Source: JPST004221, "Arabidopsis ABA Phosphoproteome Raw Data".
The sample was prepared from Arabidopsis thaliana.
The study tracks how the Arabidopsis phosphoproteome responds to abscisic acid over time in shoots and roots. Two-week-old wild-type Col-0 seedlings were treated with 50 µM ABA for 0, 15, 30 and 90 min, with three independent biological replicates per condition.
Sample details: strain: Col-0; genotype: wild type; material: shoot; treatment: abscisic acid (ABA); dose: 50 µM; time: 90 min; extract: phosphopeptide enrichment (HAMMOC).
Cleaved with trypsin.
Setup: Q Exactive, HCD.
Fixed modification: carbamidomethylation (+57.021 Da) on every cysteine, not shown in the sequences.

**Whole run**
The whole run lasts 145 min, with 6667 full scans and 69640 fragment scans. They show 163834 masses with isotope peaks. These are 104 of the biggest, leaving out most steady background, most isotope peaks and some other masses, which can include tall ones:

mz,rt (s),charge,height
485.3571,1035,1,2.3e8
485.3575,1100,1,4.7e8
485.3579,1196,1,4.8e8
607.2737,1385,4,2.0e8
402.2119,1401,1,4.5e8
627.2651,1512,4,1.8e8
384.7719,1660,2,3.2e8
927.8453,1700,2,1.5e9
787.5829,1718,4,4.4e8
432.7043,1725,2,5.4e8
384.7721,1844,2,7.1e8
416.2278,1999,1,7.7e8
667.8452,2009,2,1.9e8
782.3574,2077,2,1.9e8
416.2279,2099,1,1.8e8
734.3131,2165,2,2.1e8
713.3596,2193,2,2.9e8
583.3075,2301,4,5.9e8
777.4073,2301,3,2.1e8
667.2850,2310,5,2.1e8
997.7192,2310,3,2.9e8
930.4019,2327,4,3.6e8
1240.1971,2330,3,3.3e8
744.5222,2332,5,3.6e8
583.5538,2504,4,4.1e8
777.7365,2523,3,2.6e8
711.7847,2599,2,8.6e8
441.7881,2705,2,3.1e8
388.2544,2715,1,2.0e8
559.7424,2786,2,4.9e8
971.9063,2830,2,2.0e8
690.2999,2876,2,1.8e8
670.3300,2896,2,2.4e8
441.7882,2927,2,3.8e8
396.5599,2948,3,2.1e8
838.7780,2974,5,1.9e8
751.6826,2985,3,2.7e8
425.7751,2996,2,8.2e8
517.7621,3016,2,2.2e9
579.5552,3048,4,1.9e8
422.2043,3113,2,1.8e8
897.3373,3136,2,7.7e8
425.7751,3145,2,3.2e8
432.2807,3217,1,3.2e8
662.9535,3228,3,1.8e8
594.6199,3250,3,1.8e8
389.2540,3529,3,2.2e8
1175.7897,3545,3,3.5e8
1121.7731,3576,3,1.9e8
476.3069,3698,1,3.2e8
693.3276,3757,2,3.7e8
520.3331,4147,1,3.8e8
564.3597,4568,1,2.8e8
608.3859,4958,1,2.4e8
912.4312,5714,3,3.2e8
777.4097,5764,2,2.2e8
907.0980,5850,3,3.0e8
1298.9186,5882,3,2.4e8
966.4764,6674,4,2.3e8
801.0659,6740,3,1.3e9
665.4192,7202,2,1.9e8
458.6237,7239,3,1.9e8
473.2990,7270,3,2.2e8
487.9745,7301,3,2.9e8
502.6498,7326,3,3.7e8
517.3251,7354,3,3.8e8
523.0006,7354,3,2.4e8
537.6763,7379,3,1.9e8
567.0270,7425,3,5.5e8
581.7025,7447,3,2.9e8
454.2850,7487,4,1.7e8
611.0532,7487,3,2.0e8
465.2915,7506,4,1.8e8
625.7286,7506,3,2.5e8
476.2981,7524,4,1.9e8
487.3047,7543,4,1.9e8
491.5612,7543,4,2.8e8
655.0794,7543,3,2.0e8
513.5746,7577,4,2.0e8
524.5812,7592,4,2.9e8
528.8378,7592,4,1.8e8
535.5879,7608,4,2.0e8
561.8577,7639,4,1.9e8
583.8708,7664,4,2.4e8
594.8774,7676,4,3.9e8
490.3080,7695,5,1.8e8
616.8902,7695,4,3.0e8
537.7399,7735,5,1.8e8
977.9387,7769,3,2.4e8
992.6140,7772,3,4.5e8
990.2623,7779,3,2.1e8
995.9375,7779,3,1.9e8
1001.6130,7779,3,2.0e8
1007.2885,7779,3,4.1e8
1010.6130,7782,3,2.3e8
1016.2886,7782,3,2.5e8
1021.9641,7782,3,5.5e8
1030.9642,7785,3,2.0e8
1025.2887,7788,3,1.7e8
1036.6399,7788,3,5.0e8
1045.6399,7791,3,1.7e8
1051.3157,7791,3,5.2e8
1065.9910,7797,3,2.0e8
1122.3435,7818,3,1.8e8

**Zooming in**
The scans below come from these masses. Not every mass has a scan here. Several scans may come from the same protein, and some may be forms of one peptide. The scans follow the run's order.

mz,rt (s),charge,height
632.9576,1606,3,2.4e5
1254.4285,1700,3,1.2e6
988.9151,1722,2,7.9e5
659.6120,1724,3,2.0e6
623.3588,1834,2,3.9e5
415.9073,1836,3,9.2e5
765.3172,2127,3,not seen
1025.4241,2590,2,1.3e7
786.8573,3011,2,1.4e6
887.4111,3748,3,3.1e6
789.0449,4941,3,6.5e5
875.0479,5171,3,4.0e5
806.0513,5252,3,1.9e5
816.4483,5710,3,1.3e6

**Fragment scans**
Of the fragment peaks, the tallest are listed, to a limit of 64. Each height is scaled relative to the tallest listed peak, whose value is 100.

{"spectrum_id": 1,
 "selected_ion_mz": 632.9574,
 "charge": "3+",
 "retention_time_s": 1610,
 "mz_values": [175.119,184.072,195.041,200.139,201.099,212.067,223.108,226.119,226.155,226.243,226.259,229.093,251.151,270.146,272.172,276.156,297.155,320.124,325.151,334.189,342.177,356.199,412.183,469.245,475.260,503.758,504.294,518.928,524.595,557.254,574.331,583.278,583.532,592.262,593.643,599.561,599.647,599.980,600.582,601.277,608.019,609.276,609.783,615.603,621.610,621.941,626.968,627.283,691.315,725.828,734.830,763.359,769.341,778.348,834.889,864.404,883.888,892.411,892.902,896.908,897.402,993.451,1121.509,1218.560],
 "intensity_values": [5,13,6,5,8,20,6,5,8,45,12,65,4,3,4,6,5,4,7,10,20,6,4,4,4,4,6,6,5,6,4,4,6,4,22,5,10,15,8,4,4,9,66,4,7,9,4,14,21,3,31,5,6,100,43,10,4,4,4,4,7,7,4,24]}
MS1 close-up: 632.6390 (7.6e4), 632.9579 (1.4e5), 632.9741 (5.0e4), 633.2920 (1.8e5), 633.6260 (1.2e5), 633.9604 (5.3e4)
Proposed peptides:
  NNISSYPQETSDREEK (near certain, 99%)
Matched peaks: 201.099 -> a2, 212.067 -> b2-17, 226.119 -> PQ internal, 229.093 -> b2, 276.156 -> y2, 325.151 -> b3-17, 342.177 -> b3, 412.183 -> b4-17, 601.277 -> y10-17^2, 609.783 -> y10^2, 627.283 -> precursor-17^3, 691.315 -> y11^2, 725.828 -> y12-18^2, 734.830 -> y12^2, 763.359 -> y6, 769.341 -> y13-18^2, 778.348 -> y13^2, 834.889 -> y14^2, 864.404 -> y7, 993.451 -> y8, 1121.509 -> y9, 1218.560 -> y10

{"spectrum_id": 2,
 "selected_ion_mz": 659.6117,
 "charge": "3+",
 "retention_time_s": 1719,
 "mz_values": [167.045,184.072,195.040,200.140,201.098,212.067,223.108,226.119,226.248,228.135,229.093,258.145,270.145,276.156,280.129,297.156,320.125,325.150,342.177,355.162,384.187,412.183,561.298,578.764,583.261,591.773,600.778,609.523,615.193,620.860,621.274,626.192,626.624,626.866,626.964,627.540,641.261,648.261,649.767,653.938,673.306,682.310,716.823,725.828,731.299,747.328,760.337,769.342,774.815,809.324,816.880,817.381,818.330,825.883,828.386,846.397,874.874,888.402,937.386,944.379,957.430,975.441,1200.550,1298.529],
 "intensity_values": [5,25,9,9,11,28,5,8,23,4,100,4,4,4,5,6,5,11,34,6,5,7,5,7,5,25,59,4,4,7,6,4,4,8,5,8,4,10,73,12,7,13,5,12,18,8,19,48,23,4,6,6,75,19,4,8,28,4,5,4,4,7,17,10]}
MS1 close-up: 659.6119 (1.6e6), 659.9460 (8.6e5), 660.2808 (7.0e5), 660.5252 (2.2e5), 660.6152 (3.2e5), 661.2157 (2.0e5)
Against scan 1, the neutral mass is about 79.96 Da heavier. Recurring here: that scan's b2, b3 and y2. Shifted by that mass, divided by the ion's charge: that scan's y7 to 944.379, y10 to 1298.529, y10^2 to 649.767, y11^2 to 731.299, y12^2 to 774.815.
Proposed peptides:
  NNISSYPQETS(ph)DREEK (likely, 65%)
  NNISSYPQET(ph)SDREEK (long shot, 35%)
Localization is not certain.
Matched peaks, assuming the first: 200.140 -> NI-28 internal, 201.098 -> a2, 212.067 -> b2-17, 226.119 -> PQ internal, 228.135 -> NI internal, 229.093 -> b2, 258.145 -> y2-18, 276.156 -> y2, 325.150 -> b3-17, 342.177 -> b3, 355.162 -> PQE internal, 412.183 -> b4-17, 561.298 -> y4, 600.778 -> y10-98^2, 649.767 -> y10^2, 653.938 -> precursor-17^3, 682.310 -> y11-98^2, 725.828 -> y12-98^2, 731.299 -> y11^2, 769.342 -> y13-98^2, 774.815 -> y12^2, 809.324 -> y13-18^2, 818.330 -> y13^2, 825.883 -> y14-98^2, 846.397 -> y7-98, 874.874 -> y14^2, 944.379 -> y7, 975.441 -> y8-98, 1200.550 -> y10-98, 1298.529 -> y10

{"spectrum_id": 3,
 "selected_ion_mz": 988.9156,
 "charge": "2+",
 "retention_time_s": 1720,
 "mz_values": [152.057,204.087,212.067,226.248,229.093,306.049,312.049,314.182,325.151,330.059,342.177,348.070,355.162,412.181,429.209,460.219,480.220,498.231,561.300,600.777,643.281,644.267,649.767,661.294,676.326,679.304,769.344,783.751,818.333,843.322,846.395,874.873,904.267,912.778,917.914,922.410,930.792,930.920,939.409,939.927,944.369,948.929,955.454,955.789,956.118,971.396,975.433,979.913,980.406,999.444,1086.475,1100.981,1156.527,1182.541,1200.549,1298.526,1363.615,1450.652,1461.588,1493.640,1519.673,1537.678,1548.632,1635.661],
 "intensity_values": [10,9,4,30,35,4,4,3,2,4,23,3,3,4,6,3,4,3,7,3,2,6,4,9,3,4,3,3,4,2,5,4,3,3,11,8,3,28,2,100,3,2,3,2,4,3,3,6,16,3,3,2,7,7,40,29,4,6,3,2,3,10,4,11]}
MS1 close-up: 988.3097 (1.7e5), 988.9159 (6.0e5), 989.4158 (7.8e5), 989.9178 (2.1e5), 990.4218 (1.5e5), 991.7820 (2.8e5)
Relative to scan 1, the neutral mass is about 79.97 Da heavier. The peaks in common include that scan's b2 and b3. Moved by the same mass, divided by the ion's charge: that scan's y6 to 843.322, y7 to 944.369, y10 to 1298.526, y10^2 to 649.767, y13^2 to 818.333.
Proposed peptides:
  NNISSYPQETS(ph)DREEK (very likely, 95%)
Matched peaks: 212.067 -> b2-17, 229.093 -> b2, 314.182 -> a3, 325.151 -> b3-17, 342.177 -> b3, 355.162 -> PQE internal, 412.181 -> b4-17, 429.209 -> b4, 498.231 -> b5-18, 561.300 -> y4, 600.777 -> y10-98^2, 649.767 -> y10^2, 661.294 -> b6-18, 676.326 -> y5, 679.304 -> b6, 769.344 -> y13-98^2, 818.333 -> y13^2, 843.322 -> y6, 846.395 -> y7-98, 874.873 -> y14^2, 939.927 -> precursor-98^2, 944.369 -> y7, 975.433 -> y8-98, 979.913 -> precursor-18^2, 980.406 -> precursor-17^2, 1200.549 -> y10-98, 1298.526 -> y10, 1363.615 -> y11-98, 1450.652 -> y12-98, 1461.588 -> y11, 1537.678 -> y13-98, 1548.632 -> y12, 1635.661 -> y13

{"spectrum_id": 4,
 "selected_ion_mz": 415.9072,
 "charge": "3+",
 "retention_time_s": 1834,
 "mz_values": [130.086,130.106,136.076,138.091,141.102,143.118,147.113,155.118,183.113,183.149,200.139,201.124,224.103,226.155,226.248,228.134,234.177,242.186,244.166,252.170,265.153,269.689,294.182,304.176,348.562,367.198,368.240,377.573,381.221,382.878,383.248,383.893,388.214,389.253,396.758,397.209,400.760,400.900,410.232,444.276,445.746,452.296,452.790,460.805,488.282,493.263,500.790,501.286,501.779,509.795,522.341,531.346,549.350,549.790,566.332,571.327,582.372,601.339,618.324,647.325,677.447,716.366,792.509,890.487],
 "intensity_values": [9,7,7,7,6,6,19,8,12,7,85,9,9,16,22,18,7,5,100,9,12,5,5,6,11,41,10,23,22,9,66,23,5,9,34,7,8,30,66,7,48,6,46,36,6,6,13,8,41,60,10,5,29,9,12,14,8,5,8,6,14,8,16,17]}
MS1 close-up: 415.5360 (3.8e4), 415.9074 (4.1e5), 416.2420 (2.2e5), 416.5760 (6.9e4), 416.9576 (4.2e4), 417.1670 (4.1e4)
Proposed peptides:
  NIKPILRS(ph)PK (near certain, 98%)
Matched peaks: 130.086 -> y1-17, 147.113 -> y1, 200.139 -> a2, 226.155 -> y2-18, 228.134 -> b2, 242.186 -> IK internal, 244.166 -> y2, 383.248 -> precursor-98^3, 388.214 -> y6-18^2, 396.758 -> y7-98^2, 410.232 -> precursor-17^3, 445.746 -> y7^2, 452.790 -> b8-98^2, 460.805 -> y8-98^2, 493.263 -> b8-17^2, 500.790 -> y8-18^2, 501.286 -> y8-17^2, 501.779 -> b8^2, 509.795 -> y8^2, 566.332 -> y9^2, 582.372 -> y5-98, 647.325 -> PILRS(ph) internal, 792.509 -> y7-98, 890.487 -> y7

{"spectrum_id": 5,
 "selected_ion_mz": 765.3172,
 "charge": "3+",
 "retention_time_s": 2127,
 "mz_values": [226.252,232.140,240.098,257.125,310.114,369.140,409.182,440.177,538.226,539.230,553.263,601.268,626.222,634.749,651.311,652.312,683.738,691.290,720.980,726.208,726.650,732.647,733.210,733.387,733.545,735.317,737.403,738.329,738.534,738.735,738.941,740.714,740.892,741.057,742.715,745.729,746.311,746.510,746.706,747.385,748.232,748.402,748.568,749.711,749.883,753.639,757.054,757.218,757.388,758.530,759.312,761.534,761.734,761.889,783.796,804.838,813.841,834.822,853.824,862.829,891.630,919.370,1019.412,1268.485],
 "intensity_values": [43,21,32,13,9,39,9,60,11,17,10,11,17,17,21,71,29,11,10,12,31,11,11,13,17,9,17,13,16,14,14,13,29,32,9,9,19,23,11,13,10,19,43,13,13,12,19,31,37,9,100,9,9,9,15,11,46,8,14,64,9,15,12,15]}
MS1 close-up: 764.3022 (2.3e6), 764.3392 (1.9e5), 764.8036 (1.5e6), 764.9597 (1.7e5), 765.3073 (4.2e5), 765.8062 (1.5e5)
Proposed peptides:
  QQEAIGTSIN(deam)GNDEHGS(ph)QDGR (very likely, 85%)
Matched peaks: 232.140 -> y2, 240.098 -> b2-17, 257.125 -> b2, 369.140 -> b3-17, 440.177 -> b4-17, 553.263 -> b5-17, 601.268 -> y6-98, 626.222 -> y11^2, 634.749 -> y12-98^2, 683.738 -> y12^2, 691.290 -> y13-98^2, 738.329 -> y7-98, 759.312 -> precursor-18^3, 783.796 -> y14^2, 813.841 -> y16-98^2, 853.824 -> y16-18^2, 862.829 -> y16^2, 919.370 -> y17^2, 1019.412 -> y19^2, 1268.485 -> y12-98

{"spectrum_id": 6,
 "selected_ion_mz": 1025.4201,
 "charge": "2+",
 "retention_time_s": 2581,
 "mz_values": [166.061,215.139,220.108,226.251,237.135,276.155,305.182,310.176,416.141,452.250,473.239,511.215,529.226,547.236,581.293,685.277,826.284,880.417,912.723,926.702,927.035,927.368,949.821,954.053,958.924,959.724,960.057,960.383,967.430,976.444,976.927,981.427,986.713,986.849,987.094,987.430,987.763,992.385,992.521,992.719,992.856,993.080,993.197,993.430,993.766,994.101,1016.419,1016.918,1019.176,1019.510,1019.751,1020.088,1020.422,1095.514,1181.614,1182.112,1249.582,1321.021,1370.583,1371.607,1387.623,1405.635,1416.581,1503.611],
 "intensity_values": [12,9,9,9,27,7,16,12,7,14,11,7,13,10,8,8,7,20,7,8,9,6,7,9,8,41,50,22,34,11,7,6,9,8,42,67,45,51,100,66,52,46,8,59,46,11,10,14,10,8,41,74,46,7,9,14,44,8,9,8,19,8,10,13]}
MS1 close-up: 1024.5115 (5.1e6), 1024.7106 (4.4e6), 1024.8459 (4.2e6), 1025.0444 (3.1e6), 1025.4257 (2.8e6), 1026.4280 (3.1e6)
Proposed peptides:
  GSDSSLSS(ph)PGSQGNQEFGTK (likely, 80%)
  GSDSSLS(ph)SPGSQGNQEFGTK (long shot, 10%)
Localization is not certain.
Matched peaks, assuming the first: 305.182 -> y3, 416.141 -> b5-18, 452.250 -> y4, 529.226 -> b6-18, 547.236 -> b6, 581.293 -> y5, 880.417 -> y8, 976.444 -> precursor-98^2, 1016.419 -> precursor-18^2, 1016.918 -> precursor-17^2, 1095.514 -> y10, 1249.582 -> y12, 1405.635 -> y14-98, 1416.581 -> y13, 1503.611 -> y14

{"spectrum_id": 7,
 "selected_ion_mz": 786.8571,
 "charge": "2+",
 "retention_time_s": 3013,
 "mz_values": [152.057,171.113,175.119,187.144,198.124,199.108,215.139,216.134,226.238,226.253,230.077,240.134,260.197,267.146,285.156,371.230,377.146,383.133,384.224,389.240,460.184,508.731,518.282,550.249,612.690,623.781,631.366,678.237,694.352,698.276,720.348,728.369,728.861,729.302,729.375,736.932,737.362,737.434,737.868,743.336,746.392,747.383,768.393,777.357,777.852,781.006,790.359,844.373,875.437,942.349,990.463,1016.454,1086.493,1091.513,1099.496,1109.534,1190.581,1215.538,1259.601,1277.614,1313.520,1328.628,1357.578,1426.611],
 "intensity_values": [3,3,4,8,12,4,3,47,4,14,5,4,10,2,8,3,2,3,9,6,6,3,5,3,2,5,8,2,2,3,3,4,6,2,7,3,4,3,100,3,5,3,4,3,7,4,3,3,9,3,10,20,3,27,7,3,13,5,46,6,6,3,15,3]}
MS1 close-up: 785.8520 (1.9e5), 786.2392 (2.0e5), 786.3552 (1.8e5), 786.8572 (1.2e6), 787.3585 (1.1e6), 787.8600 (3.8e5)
Proposed peptides:
  SKS(ph)VTDEDLEELK (near certain, 99%)
Matched peaks: 198.124 -> b2-18, 199.108 -> b2-17, 216.134 -> b2, 260.197 -> y2, 285.156 -> b3-98, 371.230 -> y3-18, 383.133 -> b3, 384.224 -> b4-98, 389.240 -> y3, 518.282 -> y4, 631.366 -> y5, 694.352 -> y12-98^2, 698.276 -> b6, 737.868 -> precursor-98^2, 743.336 -> y12^2, 746.392 -> y6, 777.852 -> precursor-18^2, 844.373 -> b8-98, 875.437 -> y7, 942.349 -> b8, 990.463 -> y8, 1086.493 -> b10-98, 1091.513 -> y9, 1190.581 -> y10, 1215.538 -> b11-98, 1259.601 -> y11-98, 1313.520 -> b11, 1328.628 -> b12-98, 1357.578 -> y11, 1426.611 -> b12

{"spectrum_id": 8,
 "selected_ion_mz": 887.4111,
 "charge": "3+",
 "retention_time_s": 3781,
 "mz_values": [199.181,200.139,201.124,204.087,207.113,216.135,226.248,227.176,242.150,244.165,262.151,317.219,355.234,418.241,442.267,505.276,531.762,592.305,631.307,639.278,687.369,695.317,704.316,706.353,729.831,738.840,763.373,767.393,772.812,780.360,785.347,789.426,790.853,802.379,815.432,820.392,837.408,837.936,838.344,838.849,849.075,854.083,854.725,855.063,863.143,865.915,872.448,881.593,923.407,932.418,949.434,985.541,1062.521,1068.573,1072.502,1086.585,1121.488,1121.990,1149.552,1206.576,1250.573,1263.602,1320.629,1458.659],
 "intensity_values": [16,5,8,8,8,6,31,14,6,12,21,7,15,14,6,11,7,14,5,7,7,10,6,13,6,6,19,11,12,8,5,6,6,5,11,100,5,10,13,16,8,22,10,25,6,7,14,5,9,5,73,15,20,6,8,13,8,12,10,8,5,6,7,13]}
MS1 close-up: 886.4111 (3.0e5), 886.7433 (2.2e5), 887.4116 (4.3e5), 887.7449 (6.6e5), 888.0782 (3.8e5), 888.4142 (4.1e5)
Proposed peptides:
  ILQSSSAQGLTSS(ph)GGGSLEGGNSSGVSR (likely, 70%)
  ILQSSSAQGLTS(ph)SGGGSLEGGNSSGVSR (long shot, 30%)
Localization is not certain.
Matched peaks, assuming the first: 199.181 -> a2, 201.124 -> SL internal, 227.176 -> b2, 242.150 -> LQ internal, 262.151 -> y2, 355.234 -> b3, 418.241 -> y4, 442.267 -> b4, 505.276 -> y5, 531.762 -> y11^2, 592.305 -> y6, 687.369 -> b7, 695.317 -> y16-98^2, 706.353 -> y7, 738.840 -> y17-98^2, 763.373 -> y8, 802.379 -> y9-18, 815.432 -> b8, 820.392 -> y9, 838.344 -> y18^2, 838.849 -> y18^2 M+1, 872.448 -> b9, 923.407 -> y20^2, 932.418 -> y10-17, 949.434 -> y10, 985.541 -> b10, 1062.521 -> y11, 1068.573 -> b11-18, 1086.585 -> b11, 1149.552 -> y12, 1206.576 -> y13, 1263.602 -> y14, 1320.629 -> y15

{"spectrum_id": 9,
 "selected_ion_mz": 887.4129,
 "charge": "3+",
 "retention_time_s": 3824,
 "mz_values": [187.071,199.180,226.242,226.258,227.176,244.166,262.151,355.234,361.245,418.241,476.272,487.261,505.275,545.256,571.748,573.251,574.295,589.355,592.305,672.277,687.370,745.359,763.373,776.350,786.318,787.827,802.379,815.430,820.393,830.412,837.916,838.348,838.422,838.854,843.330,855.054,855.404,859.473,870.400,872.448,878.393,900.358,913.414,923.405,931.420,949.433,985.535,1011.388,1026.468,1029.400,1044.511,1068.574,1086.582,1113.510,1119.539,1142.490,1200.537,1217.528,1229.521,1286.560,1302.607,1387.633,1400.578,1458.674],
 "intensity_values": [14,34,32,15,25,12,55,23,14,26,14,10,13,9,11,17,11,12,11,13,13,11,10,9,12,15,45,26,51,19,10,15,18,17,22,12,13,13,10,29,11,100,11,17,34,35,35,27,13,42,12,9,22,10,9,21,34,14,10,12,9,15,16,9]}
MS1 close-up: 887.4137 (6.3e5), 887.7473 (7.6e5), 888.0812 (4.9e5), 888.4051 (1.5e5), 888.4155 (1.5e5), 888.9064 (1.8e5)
Proposed peptides:
  ILQSSSAQGLTSSGGGSLEGGNS(ph)SGVSR (likely, 70%)
  ILQSSSAQGLTSSGGGSLEGGNSS(ph)GVSR (long shot, 30%)
Localization is not certain.
Matched peaks, assuming the first: 187.071 -> EG internal, 199.180 -> a2, 227.176 -> b2, 262.151 -> y2, 355.234 -> b3, 418.241 -> y4, 487.261 -> y5-18, 505.275 -> y5, 571.748 -> y11^2, 574.295 -> y6-98, 672.277 -> y6, 687.370 -> b7, 745.359 -> y8-98, 786.318 -> y7, 787.827 -> y17^2, 802.379 -> y9-98, 815.430 -> b8, 838.348 -> y18^2, 838.854 -> y18^2 M+1, 843.330 -> y8, 872.448 -> b9, 900.358 -> y9, 923.405 -> y20^2, 931.420 -> y10-98, 985.535 -> b10, 1011.388 -> y10-18, 1029.400 -> y10, 1044.511 -> y11-98, 1068.574 -> b11-18, 1086.582 -> b11, 1142.490 -> y11, 1217.528 -> y26^2, 1229.521 -> y12, 1302.607 -> y15-98, 1400.578 -> y15

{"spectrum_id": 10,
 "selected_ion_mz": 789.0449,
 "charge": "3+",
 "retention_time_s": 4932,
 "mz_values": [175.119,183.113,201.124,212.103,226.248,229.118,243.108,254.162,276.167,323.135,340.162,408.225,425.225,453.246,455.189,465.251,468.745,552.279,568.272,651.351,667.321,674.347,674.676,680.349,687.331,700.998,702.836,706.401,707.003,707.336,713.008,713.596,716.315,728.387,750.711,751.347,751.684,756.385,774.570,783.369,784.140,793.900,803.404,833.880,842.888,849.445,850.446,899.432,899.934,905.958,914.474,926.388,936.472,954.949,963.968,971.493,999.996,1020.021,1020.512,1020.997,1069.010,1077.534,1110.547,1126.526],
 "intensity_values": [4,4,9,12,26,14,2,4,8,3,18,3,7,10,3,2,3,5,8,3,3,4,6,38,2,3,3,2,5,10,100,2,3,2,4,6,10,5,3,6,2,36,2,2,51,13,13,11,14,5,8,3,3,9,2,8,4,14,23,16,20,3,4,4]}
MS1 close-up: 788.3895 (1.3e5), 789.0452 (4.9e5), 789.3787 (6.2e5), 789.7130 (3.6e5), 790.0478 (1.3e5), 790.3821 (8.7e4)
Proposed peptides:
  IDPNQIPRPGS(ph)SSSPTVFETR (very likely, 85%)
  IDPNQIPRPGSS(ph)SSPTVFETR (long shot, 5%)
Localization is not certain.
Matched peaks, assuming the first: 175.119 -> y1, 201.124 -> a2, 212.103 -> PN internal, 229.118 -> b2, 243.108 -> NQ internal, 254.162 -> PR internal, 276.167 -> y2, 340.162 -> PNQ internal, 425.225 -> y7^2, 453.246 -> PNQI internal, 455.189 -> DPNQ internal, 468.745 -> y8^2, 552.279 -> y4, 568.272 -> b5, 651.351 -> y5, 667.321 -> y13-98^2, 706.401 -> PNQIPR internal, 713.008 -> y19^3, 716.315 -> y13^2, 751.347 -> y20^3, 751.684 -> y20^3 M+1, 756.385 -> precursor-98^3, 783.369 -> precursor-17^3, 793.900 -> y15-98^2, 833.880 -> y15-18^2, 842.888 -> y15^2, 849.445 -> y7, 850.446 -> y16-98^2, 899.432 -> y16^2, 899.934 -> y16^2 M+1, 914.474 -> y17-98^2, 936.472 -> y8, 954.949 -> y17-17^2, 971.493 -> y18-98^2, 1020.021 -> y19-98^2, 1069.010 -> y19^2, 1077.534 -> y20-98^2, 1110.547 -> y10, 1126.526 -> y20^2

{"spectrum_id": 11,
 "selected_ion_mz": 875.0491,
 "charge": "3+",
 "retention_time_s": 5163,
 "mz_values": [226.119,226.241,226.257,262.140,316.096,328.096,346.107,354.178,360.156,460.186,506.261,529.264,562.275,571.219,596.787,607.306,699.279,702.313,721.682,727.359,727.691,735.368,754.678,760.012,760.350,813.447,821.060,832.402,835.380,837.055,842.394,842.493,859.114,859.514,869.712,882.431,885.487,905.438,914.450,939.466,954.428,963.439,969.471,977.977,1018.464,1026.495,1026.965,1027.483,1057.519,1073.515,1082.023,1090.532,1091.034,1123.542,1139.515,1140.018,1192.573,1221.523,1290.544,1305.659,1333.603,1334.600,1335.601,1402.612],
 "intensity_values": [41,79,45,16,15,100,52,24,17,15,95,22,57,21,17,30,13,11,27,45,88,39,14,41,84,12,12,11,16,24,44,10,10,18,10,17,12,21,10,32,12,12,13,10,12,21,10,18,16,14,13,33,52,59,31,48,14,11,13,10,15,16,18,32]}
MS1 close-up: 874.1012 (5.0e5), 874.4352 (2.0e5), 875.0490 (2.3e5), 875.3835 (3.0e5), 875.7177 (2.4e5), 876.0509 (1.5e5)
Proposed peptides:
  (pyro)-QSM(ox)PQQQQHQLS(ph)PSGFGATPFDK (near certain, 99%)
Matched peaks: 226.119 -> PQ internal, 262.140 -> y2, 328.096 -> b3-18, 346.107 -> b3, 354.178 -> PQQ internal, 360.156 -> PFD internal, 460.186 -> SM(ox)PQ internal, 506.261 -> y4, 562.275 -> y11^2, 571.219 -> b5, 596.787 -> y12-98^2, 607.306 -> y5, 699.279 -> b6, 702.313 -> y13^2, 735.368 -> y7, 760.012 -> y20^3, 760.350 -> y20^3 M+1, 842.394 -> precursor-98^3, 882.431 -> y8, 939.466 -> y9, 954.428 -> y17-17^2, 977.977 -> y18-98^2, 1026.495 -> y10, 1026.965 -> y18^2, 1090.532 -> y20-98^2, 1091.034 -> y20-98^2 M+1, 1123.542 -> y11, 1139.515 -> y20^2, 1140.018 -> y20^2 M+1, 1192.573 -> y12-98, 1290.544 -> y12, 1305.659 -> y13-98, 1333.603 -> b11, 1334.600 -> b11 M+1, 1335.601 -> b11 M+2, 1402.612 -> b12-98

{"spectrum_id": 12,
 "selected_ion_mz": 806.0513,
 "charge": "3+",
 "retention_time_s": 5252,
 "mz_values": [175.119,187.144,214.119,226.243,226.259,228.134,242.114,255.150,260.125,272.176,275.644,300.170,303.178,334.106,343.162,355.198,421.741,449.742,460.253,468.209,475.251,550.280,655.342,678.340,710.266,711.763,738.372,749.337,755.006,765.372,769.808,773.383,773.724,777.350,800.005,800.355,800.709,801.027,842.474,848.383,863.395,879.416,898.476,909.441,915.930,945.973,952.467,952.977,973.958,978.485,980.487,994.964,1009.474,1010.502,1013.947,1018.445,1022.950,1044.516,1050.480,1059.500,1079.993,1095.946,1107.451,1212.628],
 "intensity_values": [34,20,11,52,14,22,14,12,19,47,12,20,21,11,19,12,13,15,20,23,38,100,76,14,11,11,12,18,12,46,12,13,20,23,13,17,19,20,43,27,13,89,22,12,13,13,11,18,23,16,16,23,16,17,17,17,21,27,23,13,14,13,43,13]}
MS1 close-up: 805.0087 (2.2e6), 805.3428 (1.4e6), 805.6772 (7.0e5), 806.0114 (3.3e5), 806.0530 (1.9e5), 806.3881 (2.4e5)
Proposed peptides:
  WLQSAGLQHLAS(ph)PVASTGNDQR (very likely, 85%)
Matched peaks: 175.119 -> y1, 272.176 -> a2, 300.170 -> b2, 303.178 -> y2, 777.350 -> y7, 848.383 -> y8, 915.930 -> y17^2, 945.973 -> y19-98^2, 994.964 -> y19^2, 1044.516 -> y10, 1050.480 -> y20-17^2

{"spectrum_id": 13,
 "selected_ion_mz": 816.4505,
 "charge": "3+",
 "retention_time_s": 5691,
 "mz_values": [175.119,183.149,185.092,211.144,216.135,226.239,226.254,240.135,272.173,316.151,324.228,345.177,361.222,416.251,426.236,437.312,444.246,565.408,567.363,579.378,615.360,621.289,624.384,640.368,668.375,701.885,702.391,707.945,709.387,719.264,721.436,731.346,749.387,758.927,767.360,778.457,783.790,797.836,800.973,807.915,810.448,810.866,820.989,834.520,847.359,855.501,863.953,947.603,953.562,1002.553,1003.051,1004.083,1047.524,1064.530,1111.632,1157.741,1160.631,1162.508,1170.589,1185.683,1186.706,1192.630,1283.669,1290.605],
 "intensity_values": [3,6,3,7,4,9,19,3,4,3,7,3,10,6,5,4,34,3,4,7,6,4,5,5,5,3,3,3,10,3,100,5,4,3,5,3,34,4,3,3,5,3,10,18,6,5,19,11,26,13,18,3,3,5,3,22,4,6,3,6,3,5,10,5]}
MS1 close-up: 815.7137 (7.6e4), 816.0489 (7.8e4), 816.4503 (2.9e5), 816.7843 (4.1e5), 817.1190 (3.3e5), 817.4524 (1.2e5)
Proposed peptides:
  KSEVPVS(ph)PEEKPLLLPGPPVVR (near certain, 99%)
Matched peaks: 175.119 -> y1, 183.149 -> PL-28 internal, 211.144 -> PL internal, 216.135 -> b2, 316.151 -> SEV internal, 324.228 -> PLL internal, 345.177 -> b3, 361.222 -> y7^2, 416.251 -> a4, 426.236 -> b4-18, 437.312 -> PLLL internal, 444.246 -> b4, 567.363 -> y5, 579.378 -> y11^2, 624.384 -> y6, 640.368 -> b6, 701.885 -> b13-98^2, 702.391 -> b13-98^2 M+1, 707.945 -> y13^2, 709.387 -> b7-98, 719.264 -> PVS(ph)PEE internal, 721.436 -> y7, 783.790 -> precursor-98^3, 810.448 -> precursor-18^3, 820.989 -> y15^2, 834.520 -> y8, 855.501 -> y16-98^2, 863.953 -> b15^2, 947.603 -> y9, 953.562 -> y18-98^2, 1002.553 -> y18^2, 1003.051 -> y18^2 M+1, 1064.530 -> b10-98, 1157.741 -> y11, 1162.508 -> b10, 1192.630 -> b11-98, 1290.605 -> b11

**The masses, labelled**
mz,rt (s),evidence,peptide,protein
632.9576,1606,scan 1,NNISSYPQETSDREEK,KIN13A
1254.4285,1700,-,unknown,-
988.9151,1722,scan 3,NNISSYPQETS(ph)DREEK,KIN13A
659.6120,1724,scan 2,NNISSYPQETS(ph)DREEK (site uncertain),KIN13A
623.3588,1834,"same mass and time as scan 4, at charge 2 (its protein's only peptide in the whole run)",NIKPILRS(ph)PK,HULK1 (rests on one peptide)
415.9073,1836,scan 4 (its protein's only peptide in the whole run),NIKPILRS(ph)PK,HULK1 (rests on one peptide)
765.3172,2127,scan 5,QQEAIGTSIN(deam)GNDEHGS(ph)QDGR,At1g29530 (Q6NL08)
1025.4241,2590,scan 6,GSDSSLSS(ph)PGSQGNQEFGTK (site uncertain),At1g29530 (Q6NL08)
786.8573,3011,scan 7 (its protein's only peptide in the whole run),SKS(ph)VTDEDLEELK,hypothetical protein (A0A178V6W5) (rests on one peptide)
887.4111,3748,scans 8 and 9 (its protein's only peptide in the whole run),ILQSSSAQGLTSS(ph)GGGSLEGGNSSGVSR (site uncertain),EXO70A1 (rests on one peptide)
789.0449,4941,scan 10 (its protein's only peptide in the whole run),IDPNQIPRPGS(ph)SSSPTVFETR (site uncertain),SEC24C (rests on one peptide)
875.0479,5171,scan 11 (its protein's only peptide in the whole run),(pyro)-QSM(ox)PQQQQHQLS(ph)PSGFGATPFDK,FAMA (rests on one peptide)
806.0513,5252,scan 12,WLQSAGLQHLAS(ph)PVASTGNDQR,KIN13A
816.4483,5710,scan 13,KSEVPVS(ph)PEEKPLLLPGPPVVR,At1g29530 (Q6NL08)

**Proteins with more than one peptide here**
- Scans 1, 2, 3 and 12: 2 peptides of Kinesin-like protein KIN-13A (KIN13A, Q940B8). These scans cover residues 34-55 and 624-639 of its 794 residues.
- Scans 5, 6 and 13: 3 peptides of At1g29530 (At1g29530, Q6NL08). These scans cover residues 16-56 and 196-217 of its 236 residues.